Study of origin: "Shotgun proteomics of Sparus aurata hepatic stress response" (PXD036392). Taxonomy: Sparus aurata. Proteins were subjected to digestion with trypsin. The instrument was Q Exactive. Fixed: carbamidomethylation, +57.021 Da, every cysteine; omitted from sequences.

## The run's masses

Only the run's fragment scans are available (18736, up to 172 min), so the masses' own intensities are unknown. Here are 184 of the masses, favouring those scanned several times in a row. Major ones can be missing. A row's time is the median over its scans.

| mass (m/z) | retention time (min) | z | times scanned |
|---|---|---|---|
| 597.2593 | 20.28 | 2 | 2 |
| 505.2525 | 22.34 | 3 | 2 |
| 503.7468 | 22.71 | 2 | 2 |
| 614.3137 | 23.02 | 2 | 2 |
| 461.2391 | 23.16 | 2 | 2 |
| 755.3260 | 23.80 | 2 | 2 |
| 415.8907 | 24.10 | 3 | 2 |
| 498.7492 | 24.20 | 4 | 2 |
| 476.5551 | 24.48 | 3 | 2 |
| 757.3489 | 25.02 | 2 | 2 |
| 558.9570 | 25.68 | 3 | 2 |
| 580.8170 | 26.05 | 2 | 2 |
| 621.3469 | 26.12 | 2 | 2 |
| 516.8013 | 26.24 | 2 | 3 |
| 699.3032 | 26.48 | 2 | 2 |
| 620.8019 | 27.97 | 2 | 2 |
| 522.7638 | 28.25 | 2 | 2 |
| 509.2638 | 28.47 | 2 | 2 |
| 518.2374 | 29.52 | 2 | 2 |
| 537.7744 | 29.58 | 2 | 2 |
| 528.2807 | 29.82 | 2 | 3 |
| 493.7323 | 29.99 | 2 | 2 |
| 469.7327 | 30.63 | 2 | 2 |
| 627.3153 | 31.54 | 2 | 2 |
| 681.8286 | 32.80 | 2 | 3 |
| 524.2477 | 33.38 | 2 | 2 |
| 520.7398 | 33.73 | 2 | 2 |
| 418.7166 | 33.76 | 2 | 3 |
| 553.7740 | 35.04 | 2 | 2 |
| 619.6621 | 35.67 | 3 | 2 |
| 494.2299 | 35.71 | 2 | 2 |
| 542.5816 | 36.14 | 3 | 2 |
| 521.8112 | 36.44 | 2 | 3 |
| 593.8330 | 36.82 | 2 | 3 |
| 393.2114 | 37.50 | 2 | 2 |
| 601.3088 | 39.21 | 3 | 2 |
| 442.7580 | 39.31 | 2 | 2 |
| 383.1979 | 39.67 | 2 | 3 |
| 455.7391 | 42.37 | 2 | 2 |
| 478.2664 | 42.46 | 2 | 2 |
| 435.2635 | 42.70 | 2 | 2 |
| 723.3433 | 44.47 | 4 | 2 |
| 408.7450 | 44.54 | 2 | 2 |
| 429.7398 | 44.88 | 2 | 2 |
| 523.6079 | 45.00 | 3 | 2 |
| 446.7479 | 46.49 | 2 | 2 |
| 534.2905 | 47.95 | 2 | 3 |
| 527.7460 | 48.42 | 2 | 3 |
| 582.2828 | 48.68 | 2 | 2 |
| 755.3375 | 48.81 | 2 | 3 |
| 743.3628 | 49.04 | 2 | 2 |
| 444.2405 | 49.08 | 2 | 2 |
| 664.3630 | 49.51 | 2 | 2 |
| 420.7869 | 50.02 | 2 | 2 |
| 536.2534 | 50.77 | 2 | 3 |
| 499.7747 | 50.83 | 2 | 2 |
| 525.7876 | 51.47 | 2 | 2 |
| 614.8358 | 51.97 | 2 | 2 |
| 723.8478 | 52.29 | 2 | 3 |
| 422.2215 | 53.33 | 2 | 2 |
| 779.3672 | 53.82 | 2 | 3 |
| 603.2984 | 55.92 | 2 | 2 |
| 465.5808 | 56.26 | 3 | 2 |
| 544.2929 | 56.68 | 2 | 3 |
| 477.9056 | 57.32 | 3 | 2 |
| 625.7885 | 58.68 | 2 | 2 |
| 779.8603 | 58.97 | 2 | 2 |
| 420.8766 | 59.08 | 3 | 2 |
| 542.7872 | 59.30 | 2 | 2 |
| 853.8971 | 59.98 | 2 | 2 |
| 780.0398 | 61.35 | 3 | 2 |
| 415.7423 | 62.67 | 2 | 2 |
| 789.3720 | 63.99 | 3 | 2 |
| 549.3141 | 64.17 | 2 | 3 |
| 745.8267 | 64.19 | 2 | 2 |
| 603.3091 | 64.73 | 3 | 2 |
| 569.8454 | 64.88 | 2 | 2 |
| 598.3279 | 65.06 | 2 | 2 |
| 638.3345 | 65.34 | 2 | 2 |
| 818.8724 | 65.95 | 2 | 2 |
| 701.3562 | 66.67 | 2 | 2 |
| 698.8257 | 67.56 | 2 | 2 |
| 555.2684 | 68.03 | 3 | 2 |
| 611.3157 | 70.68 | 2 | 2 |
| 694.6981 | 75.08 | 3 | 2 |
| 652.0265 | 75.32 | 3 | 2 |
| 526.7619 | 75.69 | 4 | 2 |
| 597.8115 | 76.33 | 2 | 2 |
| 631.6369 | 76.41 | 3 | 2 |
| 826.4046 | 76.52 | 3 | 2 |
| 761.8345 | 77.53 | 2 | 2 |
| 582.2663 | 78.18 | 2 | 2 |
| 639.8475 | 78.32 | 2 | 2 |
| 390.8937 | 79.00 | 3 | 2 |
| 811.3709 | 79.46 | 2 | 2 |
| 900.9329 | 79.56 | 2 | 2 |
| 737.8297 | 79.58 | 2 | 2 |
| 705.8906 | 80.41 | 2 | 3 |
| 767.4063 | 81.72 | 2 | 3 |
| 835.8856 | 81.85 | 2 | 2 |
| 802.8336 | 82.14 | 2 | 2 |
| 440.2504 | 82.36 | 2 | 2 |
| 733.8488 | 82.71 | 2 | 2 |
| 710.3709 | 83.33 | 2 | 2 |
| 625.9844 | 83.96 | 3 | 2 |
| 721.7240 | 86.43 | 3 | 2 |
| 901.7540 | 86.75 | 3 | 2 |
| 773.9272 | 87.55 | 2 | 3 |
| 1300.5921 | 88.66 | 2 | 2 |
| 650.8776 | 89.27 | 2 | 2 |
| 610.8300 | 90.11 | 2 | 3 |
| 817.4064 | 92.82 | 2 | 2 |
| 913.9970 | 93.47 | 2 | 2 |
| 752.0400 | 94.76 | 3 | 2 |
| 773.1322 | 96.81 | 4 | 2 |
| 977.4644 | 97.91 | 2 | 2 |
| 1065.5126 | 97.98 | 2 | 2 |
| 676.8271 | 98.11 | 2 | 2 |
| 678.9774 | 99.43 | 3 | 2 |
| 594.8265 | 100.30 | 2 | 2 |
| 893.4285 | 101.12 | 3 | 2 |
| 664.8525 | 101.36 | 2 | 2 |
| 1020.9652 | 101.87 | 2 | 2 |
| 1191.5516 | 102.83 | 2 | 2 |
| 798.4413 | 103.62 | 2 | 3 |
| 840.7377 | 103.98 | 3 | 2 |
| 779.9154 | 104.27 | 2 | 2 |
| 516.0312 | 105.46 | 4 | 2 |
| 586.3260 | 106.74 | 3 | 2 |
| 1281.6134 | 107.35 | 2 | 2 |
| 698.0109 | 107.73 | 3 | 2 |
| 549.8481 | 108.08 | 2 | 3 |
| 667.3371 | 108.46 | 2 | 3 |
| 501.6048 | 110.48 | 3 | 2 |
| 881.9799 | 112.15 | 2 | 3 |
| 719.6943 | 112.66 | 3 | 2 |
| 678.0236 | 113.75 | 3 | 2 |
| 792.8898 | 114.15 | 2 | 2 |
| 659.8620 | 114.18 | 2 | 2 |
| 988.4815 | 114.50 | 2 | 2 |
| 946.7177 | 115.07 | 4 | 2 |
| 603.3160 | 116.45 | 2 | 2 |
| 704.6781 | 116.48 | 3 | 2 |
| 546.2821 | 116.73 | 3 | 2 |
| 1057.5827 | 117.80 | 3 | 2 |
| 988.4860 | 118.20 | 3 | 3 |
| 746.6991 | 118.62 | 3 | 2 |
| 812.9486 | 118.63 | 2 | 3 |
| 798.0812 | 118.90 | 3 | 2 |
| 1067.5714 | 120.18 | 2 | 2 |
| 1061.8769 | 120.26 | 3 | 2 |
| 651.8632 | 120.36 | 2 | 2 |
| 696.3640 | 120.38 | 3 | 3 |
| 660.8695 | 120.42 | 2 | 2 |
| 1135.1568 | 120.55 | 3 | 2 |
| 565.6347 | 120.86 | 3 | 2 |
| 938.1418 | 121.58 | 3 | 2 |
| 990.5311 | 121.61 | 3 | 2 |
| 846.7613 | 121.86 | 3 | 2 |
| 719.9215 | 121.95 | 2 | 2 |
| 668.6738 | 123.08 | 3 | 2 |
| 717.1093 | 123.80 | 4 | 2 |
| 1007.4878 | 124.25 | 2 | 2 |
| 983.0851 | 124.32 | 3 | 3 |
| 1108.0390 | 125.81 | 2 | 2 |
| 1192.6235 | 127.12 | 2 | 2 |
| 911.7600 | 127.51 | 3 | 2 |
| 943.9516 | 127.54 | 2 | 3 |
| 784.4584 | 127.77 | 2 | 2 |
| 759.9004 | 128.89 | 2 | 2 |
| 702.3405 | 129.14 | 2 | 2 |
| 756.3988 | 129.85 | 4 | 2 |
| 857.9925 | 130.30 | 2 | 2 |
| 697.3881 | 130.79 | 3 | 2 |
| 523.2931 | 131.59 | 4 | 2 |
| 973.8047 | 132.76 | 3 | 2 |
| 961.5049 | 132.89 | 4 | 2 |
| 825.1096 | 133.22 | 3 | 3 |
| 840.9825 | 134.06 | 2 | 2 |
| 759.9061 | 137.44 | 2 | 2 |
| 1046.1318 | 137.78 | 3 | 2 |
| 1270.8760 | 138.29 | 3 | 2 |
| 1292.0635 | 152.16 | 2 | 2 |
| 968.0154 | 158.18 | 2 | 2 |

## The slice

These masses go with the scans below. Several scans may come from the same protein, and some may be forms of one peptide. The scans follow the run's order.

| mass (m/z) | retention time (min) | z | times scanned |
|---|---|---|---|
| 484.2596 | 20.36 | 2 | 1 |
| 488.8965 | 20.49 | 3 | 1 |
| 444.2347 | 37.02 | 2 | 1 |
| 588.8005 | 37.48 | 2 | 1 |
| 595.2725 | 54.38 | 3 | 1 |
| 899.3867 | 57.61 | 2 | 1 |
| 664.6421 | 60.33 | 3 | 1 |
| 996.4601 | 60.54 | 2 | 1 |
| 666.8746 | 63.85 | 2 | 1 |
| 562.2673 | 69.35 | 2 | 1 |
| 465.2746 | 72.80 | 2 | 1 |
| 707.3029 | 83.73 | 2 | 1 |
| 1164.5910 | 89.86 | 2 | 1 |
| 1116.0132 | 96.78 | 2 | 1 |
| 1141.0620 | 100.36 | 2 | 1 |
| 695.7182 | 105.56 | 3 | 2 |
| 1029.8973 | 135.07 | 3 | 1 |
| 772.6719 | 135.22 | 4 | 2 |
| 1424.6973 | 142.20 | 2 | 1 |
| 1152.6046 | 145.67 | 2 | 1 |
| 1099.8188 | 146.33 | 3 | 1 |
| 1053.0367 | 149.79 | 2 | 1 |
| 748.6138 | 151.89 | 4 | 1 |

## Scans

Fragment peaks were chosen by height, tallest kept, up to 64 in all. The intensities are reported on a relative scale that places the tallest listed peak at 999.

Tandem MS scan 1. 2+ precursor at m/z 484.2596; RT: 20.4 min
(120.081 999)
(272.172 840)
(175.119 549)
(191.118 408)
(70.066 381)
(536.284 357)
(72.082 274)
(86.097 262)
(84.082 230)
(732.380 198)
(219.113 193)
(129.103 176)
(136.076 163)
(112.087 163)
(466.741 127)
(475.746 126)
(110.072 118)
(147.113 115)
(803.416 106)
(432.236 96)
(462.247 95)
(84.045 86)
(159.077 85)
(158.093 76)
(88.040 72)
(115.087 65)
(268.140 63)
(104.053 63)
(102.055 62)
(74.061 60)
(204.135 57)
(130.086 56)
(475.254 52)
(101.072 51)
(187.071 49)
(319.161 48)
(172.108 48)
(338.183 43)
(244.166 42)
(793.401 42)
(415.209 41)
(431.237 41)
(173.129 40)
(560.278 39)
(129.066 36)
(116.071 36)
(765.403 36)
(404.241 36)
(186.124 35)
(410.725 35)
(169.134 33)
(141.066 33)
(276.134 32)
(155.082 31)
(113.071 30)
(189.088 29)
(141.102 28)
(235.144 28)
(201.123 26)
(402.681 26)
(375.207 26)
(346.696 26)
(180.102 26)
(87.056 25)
Likeliest peptide: FAGRPTYR (90%)
Explained peaks:
  70.066 Imm-P
  74.061 Imm-T
  101.072 internal AG-CO
  112.087 Imm-R-NH3
  120.081 Imm-F
  129.066 internal AG
  136.076 Imm-Y
  158.093 y(1)-NH3
  175.119 y(1)
  191.118 a(2)
  219.113 b(2)
  276.134 b(3)
  338.183 y(2)
  346.696 y(5) 2+
  375.207 y(6) 2+
  404.241 a(4)
  410.725 y(7) 2+
  415.209 b(4)-NH3
  432.236 b(4)
  475.254 precursor-H2O 2+
  475.746 precursor-NH3 2+
  536.284 y(4)
  732.380 y(6)-NH3
  765.403 a(7)
  793.401 b(7)
  803.416 y(7)-NH3

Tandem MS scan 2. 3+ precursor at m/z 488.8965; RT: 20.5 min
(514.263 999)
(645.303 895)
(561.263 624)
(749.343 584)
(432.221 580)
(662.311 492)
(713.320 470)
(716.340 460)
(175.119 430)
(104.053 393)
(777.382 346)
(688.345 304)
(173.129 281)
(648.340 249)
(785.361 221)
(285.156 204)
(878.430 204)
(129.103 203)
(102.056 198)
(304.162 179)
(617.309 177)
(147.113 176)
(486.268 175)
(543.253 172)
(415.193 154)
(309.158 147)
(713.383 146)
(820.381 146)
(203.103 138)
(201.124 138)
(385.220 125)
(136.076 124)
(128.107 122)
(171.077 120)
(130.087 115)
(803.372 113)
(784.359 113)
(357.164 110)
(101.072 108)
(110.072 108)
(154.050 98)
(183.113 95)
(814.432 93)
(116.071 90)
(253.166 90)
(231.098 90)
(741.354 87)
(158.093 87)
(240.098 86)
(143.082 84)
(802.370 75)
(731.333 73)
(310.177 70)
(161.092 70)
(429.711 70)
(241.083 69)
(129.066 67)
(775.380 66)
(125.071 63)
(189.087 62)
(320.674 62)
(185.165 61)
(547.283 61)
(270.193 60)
Likeliest peptide: IRDEMASTEQER (99%)
Explained peaks:
  101.072 Imm-Q
  102.056 Imm-E
  104.053 Imm-M
  158.093 y(1)-NH3
  161.092 internal ST-CO
  171.077 internal ST-H2O
  175.119 y(1)
  189.087 internal ST
  203.103 internal TE-CO
  231.098 internal TE
  253.166 b(2)-NH3
  270.193 b(2)
  304.162 y(2)
  385.220 b(3)
  415.193 y(3)-NH3
  432.221 y(3)
  486.268 a(4)
  514.263 b(4)
  543.253 y(4)-H2O
  561.263 y(4)
  617.309 a(5)
  645.303 b(5)
  662.311 y(5)
  688.345 a(6)
  716.340 b(6)
  731.333 y(6)-H2O
  749.343 y(6)
  775.380 a(7)
  785.361 b(7)-H2O
  802.370 y(7)-H2O
  803.372 b(7)
  820.381 y(7)

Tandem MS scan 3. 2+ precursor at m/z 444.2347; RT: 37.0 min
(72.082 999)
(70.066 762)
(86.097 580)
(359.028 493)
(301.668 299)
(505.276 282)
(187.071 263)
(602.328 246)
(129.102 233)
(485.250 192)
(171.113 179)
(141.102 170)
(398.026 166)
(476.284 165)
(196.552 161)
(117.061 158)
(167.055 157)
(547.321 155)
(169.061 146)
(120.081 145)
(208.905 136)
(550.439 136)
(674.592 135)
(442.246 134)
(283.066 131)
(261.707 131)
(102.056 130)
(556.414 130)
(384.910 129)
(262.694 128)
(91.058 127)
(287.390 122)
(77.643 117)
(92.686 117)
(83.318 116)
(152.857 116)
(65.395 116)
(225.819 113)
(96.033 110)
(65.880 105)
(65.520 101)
Likeliest peptide: EGVPPGFGK (90%)
Explained peaks:
  70.066 Imm-P
  72.082 Imm-V
  102.056 a(1)
  120.081 Imm-F
  129.102 y(1)-H2O
  169.061 b(2)-H2O
  187.071 b(2)
  301.668 y(6) 2+
  505.276 y(5)
  602.328 y(6)

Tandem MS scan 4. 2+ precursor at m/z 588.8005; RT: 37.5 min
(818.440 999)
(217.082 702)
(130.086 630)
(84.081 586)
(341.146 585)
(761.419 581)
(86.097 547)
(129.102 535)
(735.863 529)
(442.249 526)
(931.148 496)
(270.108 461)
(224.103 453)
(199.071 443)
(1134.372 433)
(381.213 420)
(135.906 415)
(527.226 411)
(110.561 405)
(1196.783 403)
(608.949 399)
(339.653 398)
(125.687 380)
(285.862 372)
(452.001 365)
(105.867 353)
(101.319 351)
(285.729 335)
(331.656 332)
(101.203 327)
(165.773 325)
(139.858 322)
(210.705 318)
Likeliest peptide: ESAAGPTSMVVK (90%)
Explained peaks:
  84.081 Imm-K-NH3
  129.102 y(1)-H2O
  130.086 y(1)-NH3
  199.071 b(2)-H2O
  217.082 b(2)
  270.108 b(3)-H2O
  341.146 b(4)-H2O
  381.213 y(7) 2+
  761.419 y(7)
  818.440 y(8)

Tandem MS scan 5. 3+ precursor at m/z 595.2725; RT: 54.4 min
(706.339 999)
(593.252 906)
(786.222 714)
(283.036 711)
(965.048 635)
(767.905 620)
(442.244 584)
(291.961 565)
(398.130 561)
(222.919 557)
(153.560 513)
Likeliest peptide: DSSMSKDDLVLEDSSR (60%) or other (40%)
Explained peaks:
  593.252 y(5)
  706.339 y(6)

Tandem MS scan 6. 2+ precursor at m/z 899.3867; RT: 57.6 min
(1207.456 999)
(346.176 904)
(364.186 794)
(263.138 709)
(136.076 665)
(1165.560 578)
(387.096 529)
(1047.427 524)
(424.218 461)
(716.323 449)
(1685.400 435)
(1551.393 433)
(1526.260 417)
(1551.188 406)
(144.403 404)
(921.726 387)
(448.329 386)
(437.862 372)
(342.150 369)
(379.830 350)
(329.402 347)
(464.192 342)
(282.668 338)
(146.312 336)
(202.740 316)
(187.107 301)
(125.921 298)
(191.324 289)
Likeliest peptide: VYTVQCSEDYENYK (90%)
Explained peaks:
  136.076 Imm-Y
  263.138 b(2)
  346.176 b(3)-H2O
  364.186 b(3)
  424.218 y(3)
  716.323 y(5)
  1047.427 y(8)
  1207.456 y(9)

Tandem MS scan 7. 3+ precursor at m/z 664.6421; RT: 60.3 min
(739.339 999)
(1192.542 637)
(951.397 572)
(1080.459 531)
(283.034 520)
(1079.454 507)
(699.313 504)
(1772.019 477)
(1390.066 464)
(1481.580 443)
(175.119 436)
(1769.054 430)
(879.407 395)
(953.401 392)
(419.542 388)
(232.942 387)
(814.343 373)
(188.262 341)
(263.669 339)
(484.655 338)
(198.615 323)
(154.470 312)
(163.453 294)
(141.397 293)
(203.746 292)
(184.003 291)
Likeliest peptide: LGQSEPTSLQHDMETYR (90%)
Explained peaks:
  175.119 y(1)
  699.313 y(5)
  739.339 y(12) 2+
  814.343 y(6)
  951.397 y(7)
  1079.454 y(8)
  1080.459 y(8) M+1
  1192.542 y(9)

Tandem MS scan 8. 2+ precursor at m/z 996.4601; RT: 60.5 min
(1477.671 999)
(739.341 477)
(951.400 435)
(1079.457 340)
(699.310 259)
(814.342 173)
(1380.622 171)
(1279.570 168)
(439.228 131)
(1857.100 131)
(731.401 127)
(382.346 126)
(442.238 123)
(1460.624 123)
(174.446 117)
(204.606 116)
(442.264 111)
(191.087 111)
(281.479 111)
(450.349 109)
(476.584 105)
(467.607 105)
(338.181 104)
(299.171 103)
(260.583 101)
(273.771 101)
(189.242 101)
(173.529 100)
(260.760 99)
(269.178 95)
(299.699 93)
Same neutral mass as scan 7, in a different charge state and at about the same time. Recurring here: that scan's y(5), y(6), y(7), y(8) and y(12) 2+.
Likeliest peptide: LGQSEPTSLQHDMETYR (99%)
Explained peaks:
  299.171 b(3)
  338.181 y(2)
  439.228 y(3)
  699.310 y(5)
  739.341 y(12) 2+
  814.342 y(6)
  951.400 y(7)
  1079.457 y(8)
  1279.570 y(10)
  1380.622 y(11)
  1477.671 y(12)

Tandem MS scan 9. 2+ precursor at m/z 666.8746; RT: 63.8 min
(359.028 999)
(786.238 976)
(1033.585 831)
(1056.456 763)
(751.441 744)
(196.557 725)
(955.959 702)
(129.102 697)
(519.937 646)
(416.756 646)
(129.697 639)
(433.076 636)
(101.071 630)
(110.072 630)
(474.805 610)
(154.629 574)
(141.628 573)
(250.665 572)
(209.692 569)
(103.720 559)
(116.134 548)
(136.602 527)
Likeliest peptide: WLGPQPHSAVKL (60%) or other (40%)
Explained peaks:
  101.071 Imm-Q
  110.072 Imm-H
  751.441 y(7)
  1033.585 y(10)

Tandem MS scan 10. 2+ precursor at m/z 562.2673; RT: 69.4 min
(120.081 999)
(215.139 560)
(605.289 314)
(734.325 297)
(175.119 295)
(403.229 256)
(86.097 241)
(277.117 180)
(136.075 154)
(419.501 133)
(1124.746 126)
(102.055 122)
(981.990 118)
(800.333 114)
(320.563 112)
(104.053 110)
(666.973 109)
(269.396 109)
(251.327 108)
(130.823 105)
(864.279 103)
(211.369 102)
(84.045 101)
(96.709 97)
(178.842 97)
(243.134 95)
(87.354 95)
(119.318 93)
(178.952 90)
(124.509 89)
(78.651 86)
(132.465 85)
Likeliest peptide: ELFESDLDR (98%)
Explained peaks:
  84.045 Imm-E-H2O
  86.097 Imm-L/I
  102.055 a(1)
  120.081 Imm-F
  175.119 y(1)
  215.139 a(2)
  243.134 b(2)
  277.117 internal FE
  403.229 y(3)
  605.289 y(5)
  734.325 y(6)

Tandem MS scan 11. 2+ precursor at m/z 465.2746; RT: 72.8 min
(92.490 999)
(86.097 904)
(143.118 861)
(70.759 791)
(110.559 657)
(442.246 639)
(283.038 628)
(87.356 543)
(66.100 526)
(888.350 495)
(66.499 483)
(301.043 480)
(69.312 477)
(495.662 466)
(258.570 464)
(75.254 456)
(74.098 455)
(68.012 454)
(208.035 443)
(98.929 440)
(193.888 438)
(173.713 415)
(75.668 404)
Likeliest peptide: EGRVLVEK (60%) or other (40%)
Explained peaks:
  86.097 Imm-L/I
  442.246 b(4)

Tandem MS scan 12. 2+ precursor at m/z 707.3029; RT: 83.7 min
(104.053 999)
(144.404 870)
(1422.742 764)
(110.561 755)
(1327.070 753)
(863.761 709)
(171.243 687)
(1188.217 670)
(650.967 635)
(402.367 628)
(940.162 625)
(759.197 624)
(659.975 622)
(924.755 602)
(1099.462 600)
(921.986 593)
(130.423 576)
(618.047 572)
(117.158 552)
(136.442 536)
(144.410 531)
Likeliest peptide: KEGEEDEESSFK (60%) or other (40%)
Explained peaks:
  1099.462 y(9)

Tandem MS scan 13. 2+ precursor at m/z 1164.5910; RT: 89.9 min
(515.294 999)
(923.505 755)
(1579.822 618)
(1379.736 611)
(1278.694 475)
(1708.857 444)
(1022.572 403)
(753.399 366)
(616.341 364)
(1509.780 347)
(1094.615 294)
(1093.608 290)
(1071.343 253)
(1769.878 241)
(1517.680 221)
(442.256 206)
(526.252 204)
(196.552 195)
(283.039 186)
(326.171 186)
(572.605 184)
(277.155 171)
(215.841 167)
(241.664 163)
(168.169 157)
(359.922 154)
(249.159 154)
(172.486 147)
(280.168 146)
Likeliest peptide: LYETLEAETGQAVGLHTPGSVR (99%)
Explained peaks:
  249.159 a(2)
  277.155 b(2)
  515.294 y(5)
  616.341 y(6)
  753.399 y(7)
  923.505 y(9)
  1022.572 y(10)
  1093.608 y(11)
  1094.615 y(11) M+1
  1278.694 y(13)
  1379.736 y(14)
  1579.822 y(16)
  1708.857 y(17)

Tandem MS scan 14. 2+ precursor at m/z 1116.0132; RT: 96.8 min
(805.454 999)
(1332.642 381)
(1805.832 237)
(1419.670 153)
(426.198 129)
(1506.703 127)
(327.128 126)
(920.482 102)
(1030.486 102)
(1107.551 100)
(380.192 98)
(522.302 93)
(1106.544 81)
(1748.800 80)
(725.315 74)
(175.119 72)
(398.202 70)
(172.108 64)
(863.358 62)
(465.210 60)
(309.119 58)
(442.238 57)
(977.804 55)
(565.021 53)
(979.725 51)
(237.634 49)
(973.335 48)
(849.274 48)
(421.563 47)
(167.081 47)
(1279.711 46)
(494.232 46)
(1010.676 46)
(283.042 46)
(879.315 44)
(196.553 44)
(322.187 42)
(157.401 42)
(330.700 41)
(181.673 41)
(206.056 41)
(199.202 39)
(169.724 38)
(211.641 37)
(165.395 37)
Likeliest peptide: DGPGVGGGQSSPEGEDPSVSLFR (99%)
Explained peaks:
  175.119 y(1)
  309.119 b(4)-H2O
  322.187 y(2)
  327.128 b(4)
  398.202 a(5)
  426.198 b(5)
  465.210 b(6)-H2O
  522.302 y(4)
  725.315 b(9)
  805.454 y(7)
  920.482 y(8)
  1106.544 y(10)
  1107.551 y(10) M+1
  1332.642 y(12)
  1419.670 y(13)
  1506.703 y(14)
  1748.800 y(17)
  1805.832 y(18)

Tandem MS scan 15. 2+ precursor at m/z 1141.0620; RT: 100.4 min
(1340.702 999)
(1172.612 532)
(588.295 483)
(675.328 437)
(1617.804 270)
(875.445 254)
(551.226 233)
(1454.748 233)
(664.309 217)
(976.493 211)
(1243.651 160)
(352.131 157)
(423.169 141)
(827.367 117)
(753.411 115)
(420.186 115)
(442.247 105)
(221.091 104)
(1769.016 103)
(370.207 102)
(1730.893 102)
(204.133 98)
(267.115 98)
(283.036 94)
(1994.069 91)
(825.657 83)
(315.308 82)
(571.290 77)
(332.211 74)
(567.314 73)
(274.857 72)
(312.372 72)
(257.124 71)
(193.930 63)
Likeliest peptide: MYGAQIYNPAPVTSLSPTADGK (99%)
Explained peaks:
  204.133 y(2)
  221.091 internal YG
  257.124 internal GAQ
  267.115 a(2)
  352.131 b(3)
  370.207 internal GAQI
  420.186 internal YGAQ
  423.169 b(4)
  551.226 b(5)
  588.295 y(6)
  664.309 b(6)
  675.328 y(7)
  827.367 b(7)
  875.445 y(9)
  976.493 y(10)
  1172.612 y(12)
  1243.651 y(13)
  1340.702 y(14)
  1454.748 y(15)
  1617.804 y(16)
  1730.893 y(17)

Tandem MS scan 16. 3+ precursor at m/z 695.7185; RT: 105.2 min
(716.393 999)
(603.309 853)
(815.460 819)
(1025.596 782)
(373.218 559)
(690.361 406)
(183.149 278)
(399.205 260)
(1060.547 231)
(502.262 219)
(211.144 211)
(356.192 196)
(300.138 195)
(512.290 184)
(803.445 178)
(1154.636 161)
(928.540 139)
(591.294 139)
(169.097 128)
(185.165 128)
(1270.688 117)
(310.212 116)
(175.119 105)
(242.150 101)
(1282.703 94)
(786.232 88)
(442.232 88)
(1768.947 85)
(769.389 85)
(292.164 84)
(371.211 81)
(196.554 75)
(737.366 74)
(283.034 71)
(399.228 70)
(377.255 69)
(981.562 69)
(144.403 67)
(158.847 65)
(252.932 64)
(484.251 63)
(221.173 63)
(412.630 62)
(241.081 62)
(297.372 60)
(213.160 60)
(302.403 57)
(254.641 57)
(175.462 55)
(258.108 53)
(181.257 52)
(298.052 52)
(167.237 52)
Likeliest peptide: KYPAMVIQEPLVLTEPTR (99%)
Explained peaks:
  169.097 internal PA
  175.119 y(1)
  183.149 internal PL-CO
  185.165 internal VI-CO
  211.144 internal PL
  213.160 internal VI
  242.150 internal IQ
  258.108 internal QE
  292.164 b(2)
  300.138 internal PAM
  310.212 internal PLV
  356.192 y(3)-NH3
  371.211 b(3)-H2O
  373.218 y(3)
  399.205 internal PAMV
  399.228 y(7)-H2O 2+
  484.251 y(4)-H2O
  502.262 y(4)
  512.290 internal PAMVI
  591.294 b(5)
  603.309 y(5)
  690.361 b(6)
  716.393 y(6)
  803.445 b(7)
  815.460 y(7)
  928.540 y(8)
  1025.596 y(9)
  1060.547 b(9)
  1154.636 y(10)
  1270.688 b(11)
  1282.703 y(11)

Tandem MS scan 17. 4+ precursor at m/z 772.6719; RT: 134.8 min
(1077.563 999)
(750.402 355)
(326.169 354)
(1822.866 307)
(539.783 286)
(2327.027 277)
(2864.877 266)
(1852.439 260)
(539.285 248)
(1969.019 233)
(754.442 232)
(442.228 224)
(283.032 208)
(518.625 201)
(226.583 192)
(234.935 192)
Likeliest peptide: KADIINVVSGPITYTPDLLPMVGPHQGVR (60%) or other (40%)
Explained peaks:
  326.169 internal PDL
  539.285 y(10) 2+
  539.783 y(10) 2+ M+1
  750.402 y(7)
  754.442 b(7)
  1077.563 y(10)

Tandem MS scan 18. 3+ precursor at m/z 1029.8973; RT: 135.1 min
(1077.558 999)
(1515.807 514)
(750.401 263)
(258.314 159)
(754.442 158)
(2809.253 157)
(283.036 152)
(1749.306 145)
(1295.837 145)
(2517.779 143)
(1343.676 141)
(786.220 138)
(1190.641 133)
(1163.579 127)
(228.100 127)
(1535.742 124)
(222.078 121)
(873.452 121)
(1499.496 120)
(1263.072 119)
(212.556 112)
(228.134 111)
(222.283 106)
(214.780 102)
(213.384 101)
Likeliest peptide: KADIINVVSGPITYTPDLLPMVGPHQGVR (60%) or other (40%)
Explained peaks:
  228.134 internal IN
  750.401 y(7)
  754.442 b(7)
  1077.558 y(10)
  1190.641 y(11)
  1515.807 y(14)

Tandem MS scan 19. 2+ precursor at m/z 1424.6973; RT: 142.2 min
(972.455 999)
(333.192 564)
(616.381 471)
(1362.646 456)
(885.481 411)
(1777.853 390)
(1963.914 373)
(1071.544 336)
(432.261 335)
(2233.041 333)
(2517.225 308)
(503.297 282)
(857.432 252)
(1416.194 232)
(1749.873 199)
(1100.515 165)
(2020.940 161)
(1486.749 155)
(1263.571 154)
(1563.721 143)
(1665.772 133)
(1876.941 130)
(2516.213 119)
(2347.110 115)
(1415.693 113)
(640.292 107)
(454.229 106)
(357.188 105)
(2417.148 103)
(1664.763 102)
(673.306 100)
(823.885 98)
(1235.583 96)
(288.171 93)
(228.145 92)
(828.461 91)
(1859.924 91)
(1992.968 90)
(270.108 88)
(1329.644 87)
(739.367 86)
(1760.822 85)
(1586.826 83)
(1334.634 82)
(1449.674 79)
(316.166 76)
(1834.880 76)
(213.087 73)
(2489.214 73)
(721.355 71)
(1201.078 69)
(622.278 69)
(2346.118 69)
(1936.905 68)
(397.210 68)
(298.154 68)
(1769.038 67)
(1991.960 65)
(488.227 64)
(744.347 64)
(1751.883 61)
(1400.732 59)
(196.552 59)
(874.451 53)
Likeliest peptide: RAEMANAIDQYVSNTIGEGPDLAVWK (99%)
Explained peaks:
  213.087 internal PD
  228.145 b(2)
  270.108 internal GPD
  316.166 y(2)-NH3
  333.192 y(2)
  357.188 b(3)
  397.210 internal PDLA
  432.261 y(3)
  488.227 b(4)
  503.297 y(4)
  616.381 y(5)
  673.306 b(6)
  744.347 b(7)
  823.885 b(15)-H2O 2+
  828.461 y(7)
  857.432 b(8)
  885.481 y(8)
  972.455 b(9)
  1071.544 y(10)
  1100.515 b(10)
  1235.583 a(11)
  1263.571 b(11)
  1362.646 b(12)
  1415.693 precursor-H2O 2+
  1416.194 precursor-NH3 2+
  1449.674 b(13)
  1486.749 y(14)
  1563.721 b(14)
  1664.763 b(15)
  1665.772 b(15) M+1
  1760.822 b(16)-NH3
  1777.853 b(16)
  1834.880 b(17)
  1859.924 y(17)-NH3
  1876.941 y(17)
  1963.914 b(18)
  1991.960 y(18)
  1992.968 y(18) M+1
  2020.940 b(19)
  2233.041 b(21)
  2346.118 b(22)
  2347.110 b(22) M+1
  2417.148 b(23)
  2516.213 b(24)
  2517.225 b(24) M+1

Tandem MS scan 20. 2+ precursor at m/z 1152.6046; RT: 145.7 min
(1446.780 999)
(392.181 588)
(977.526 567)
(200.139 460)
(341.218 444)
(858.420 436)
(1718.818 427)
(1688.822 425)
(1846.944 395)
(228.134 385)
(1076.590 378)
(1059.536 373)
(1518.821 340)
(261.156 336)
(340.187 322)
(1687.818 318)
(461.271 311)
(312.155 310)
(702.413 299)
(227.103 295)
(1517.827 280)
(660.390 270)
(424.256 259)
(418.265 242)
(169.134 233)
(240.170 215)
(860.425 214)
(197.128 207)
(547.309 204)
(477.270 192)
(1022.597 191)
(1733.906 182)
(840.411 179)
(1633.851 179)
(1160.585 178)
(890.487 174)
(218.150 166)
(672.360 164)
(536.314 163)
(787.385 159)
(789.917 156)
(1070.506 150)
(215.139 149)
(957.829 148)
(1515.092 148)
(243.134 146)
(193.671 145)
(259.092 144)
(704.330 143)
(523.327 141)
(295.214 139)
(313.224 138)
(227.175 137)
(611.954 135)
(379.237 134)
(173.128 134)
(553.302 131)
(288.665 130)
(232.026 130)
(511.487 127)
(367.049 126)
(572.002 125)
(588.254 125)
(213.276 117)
Likeliest peptide: AKLEETDAPDNVFTILESLAK (99%)
Explained peaks:
  200.139 b(2)
  218.150 y(2)
  295.214 b(3)-H2O
  313.224 b(3)
  418.265 y(4)
  424.256 b(4)-H2O
  547.309 y(5)
  553.302 b(5)-H2O
  660.390 y(6)
  672.360 b(6)
  787.385 b(7)
  840.411 b(8)-H2O
  858.420 b(8)
  1070.506 b(10)
  1446.780 y(13)
  1517.827 y(14)
  1518.821 y(14) M+1
  1733.906 y(16)
Probably mixed in: NILIATGSEVTPFPGIPVDEESIVSSTGALSLNK, 3+, precursor 1152.61. Ions: b(2) 228.134, y(2) 261.156, b(3) 341.218, y(4) 461.271, y(7) 702.413, y(10) 977.526, y(11) 1076.590

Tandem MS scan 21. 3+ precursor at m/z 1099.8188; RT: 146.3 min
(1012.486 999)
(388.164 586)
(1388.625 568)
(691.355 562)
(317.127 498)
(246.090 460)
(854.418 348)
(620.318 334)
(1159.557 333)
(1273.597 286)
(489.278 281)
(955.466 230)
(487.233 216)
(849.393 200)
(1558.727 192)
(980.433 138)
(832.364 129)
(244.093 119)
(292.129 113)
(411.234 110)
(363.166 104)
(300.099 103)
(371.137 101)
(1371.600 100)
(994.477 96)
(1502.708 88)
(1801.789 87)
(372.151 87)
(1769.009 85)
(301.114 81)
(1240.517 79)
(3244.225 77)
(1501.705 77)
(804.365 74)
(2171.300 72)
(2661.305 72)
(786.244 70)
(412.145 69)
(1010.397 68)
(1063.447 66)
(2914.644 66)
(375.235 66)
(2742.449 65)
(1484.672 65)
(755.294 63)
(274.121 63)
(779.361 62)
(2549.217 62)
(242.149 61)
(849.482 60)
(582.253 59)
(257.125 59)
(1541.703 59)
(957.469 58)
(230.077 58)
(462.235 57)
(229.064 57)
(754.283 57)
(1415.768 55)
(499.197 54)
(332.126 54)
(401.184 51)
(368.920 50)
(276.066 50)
Likeliest peptide: NMAAVYQAMMEAGQDQGIDNFGTYAMNSLR (99%)
Explained peaks:
  229.064 b(2)-NH3
  230.077 internal DN
  242.149 internal AAV
  244.093 internal QD
  246.090 b(2)
  257.125 internal AGQ
  274.121 internal MAA
  292.129 internal YQ
  300.099 b(3)-NH3
  301.114 internal GQD
  317.127 b(3)
  332.126 internal MEA
  363.166 internal YQA
  371.137 b(4)-NH3
  372.151 internal QDQ
  375.235 y(3)
  388.164 b(4)
  462.235 internal AVYQ
  487.233 b(5)
  489.278 y(4)
  620.318 y(5)
  691.355 y(6)
  832.364 b(8)-NH3
  849.393 b(8)
  854.418 y(7)
  955.466 y(8)
  980.433 b(9)
  994.477 y(9)-H2O
  1012.486 y(9)
  1159.557 y(10)
  1240.517 b(11)
  1273.597 y(11)
  1371.600 y(12)-NH3
  1388.625 y(12)
  1484.672 y(13)-NH3
  1501.705 y(13)
  1502.708 y(13) M+1
  1541.703 y(14)-NH3
  1558.727 y(14)

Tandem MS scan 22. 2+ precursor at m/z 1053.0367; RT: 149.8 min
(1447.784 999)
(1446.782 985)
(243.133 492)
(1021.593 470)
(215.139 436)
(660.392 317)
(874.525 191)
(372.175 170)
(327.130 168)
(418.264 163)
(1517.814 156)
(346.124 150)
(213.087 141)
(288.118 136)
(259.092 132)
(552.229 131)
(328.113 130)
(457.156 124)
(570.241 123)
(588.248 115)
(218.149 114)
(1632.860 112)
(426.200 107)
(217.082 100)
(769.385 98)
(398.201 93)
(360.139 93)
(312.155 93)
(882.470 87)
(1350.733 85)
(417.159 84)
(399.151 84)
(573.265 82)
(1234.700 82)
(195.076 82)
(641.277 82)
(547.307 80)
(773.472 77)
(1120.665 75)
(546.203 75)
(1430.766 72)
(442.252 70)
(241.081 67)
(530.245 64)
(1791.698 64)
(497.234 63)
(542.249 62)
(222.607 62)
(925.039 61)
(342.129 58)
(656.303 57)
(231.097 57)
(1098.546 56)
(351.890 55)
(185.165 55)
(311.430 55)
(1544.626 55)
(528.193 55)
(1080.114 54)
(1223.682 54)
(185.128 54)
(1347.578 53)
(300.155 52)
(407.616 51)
Against scan 20, the neutral mass is about 199.14 Da lighter. The peaks in common include scan 20's y(2), y(4), y(5), y(6), y(13) and y(14). Moved by the same mass: scan 20's b(7) to 588.248 (b(5) here).
Likeliest peptide: LEETDAPDNVFTILESLAK (99%)
Explained peaks:
  185.128 internal LA
  213.087 internal PD
  215.139 a(2)
  217.082 internal TD
  218.149 y(2)
  231.097 internal ET
  241.081 internal EE-H2O
  243.133 b(2)
  259.092 internal EE
  288.118 internal TDA
  327.130 internal PDN
  328.113 internal ETD-H2O
  342.129 internal EET-H2O
  346.124 internal ETD
  360.139 internal EET
  372.175 b(3)
  399.151 internal DAPD
  417.159 internal ETDA
  418.264 y(4)
  426.200 internal PDNV
  547.307 y(5)
  570.241 b(5)-H2O
  573.265 internal PDNVF
  588.248 b(5)
  641.277 b(6)-H2O
  660.392 y(6)
  773.472 y(7)
  874.525 y(8)
  1021.593 y(9)
  1120.665 y(10)
  1234.700 y(11)
  1446.782 y(13)
  1447.784 y(13) M+1
  1517.814 y(14)
  1632.860 y(15)

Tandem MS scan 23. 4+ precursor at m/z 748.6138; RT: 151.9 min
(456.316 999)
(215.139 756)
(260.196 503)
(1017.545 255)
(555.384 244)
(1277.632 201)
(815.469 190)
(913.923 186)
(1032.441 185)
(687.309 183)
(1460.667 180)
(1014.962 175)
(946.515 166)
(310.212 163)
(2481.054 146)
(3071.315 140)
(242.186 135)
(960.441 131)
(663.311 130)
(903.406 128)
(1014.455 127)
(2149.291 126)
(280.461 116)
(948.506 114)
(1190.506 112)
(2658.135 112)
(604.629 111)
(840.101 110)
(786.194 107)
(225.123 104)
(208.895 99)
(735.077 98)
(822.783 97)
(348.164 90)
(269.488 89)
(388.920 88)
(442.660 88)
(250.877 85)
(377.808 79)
Likeliest peptide: ELFESDLDRIMEHVEMAMEMVPVLK (90%)
Explained peaks:
  215.139 a(2)
  225.123 b(2)-H2O
  242.186 y(2)-H2O
  260.196 y(2)
  310.212 internal PVL
  456.316 y(4)
  555.384 y(5)
  815.469 y(7)
  913.923 b(15)-NH3 2+
  946.515 y(8)
  1014.455 b(17)-H2O 2+
  1014.962 b(17)-NH3 2+
  1017.545 y(9)
  1277.632 y(11)
  1460.667 b(12)-H2O

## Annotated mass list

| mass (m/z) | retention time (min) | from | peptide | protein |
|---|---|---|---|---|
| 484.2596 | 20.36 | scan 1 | FAGRPTYR | DMGDH |
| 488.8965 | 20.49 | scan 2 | IRDEMASTEQER | ATP2A2 |
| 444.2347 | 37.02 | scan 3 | EGVPPGFGK | DMGDH |
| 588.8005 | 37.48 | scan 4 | ESAAGPTSMVVK | CDV3 |
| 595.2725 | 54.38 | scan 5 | DSSMSKDDLVLEDSSR (uncertain) | ATP2A2, if the peptide is right |
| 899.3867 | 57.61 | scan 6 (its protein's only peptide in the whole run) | VYTVQCSEDYENYK | OGFOD3 (rests on one peptide) |
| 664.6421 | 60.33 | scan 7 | LGQSEPTSLQHDMETYR | TKTL2 |
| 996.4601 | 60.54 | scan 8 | LGQSEPTSLQHDMETYR | TKTL2 |
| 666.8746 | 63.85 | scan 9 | WLGPQPHSAVKL (uncertain) | gstk1, if the peptide is right |
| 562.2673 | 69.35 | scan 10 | ELFESDLDR | DMGDH |
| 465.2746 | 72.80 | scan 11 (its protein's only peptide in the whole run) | EGRVLVEK (uncertain) | ccdc181, if the peptide is right (rests on one peptide) |
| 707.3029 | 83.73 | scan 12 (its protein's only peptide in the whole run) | KEGEEDEESSFK (uncertain) | SDAD1, if the peptide is right (rests on one peptide) |
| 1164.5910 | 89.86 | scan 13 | LYETLEAETGQAVGLHTPGSVR | DMGDH |
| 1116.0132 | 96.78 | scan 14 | DGPGVGGGQSSPEGEDPSVSLFR | ACY1 |
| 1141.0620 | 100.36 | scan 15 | MYGAQIYNPAPVTSLSPTADGK | DMGDH |
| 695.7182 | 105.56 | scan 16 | KYPAMVIQEPLVLTEPTR | DMGDH |
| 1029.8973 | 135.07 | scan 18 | KADIINVVSGPITYTPDLLPMVGPHQGVR (uncertain) | DMGDH, if the peptide is right |
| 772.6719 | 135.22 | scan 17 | KADIINVVSGPITYTPDLLPMVGPHQGVR (uncertain) | DMGDH, if the peptide is right |
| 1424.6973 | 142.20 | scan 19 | RAEMANAIDQYVSNTIGEGPDLAVWK | ATIC |
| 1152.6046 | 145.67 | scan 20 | AKLEETDAPDNVFTILESLAK | Ependymin-like 1 (A0A671VR30) |
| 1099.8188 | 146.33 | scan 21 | NMAAVYQAMMEAGQDQGIDNFGTYAMNSLR | DMGDH |
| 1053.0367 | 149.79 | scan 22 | LEETDAPDNVFTILESLAK | Ependymin-like 1 (A0A671VR30) |
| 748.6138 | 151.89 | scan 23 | ELFESDLDRIMEHVEMAMEMVPVLK | DMGDH |

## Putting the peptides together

- Scans 1, 3, 10, 13, 15, 16, 21 and 23: 8 peptides of Dimethylglycine dehydrogenase, mitochondrial (DMGDH, A0A671VKX2). These scans cover residues 120-141, 213-234, 332-365, 468-475, 695-724 and 842-859 of its 870 residues. Scans 17 and 18 may belong here too.
- Scans 20 and 22: 2 peptides of Ependymin-like 1 (LOC115570712, A0A671VR30). These scans cover residues 156-176 of its 182 residues.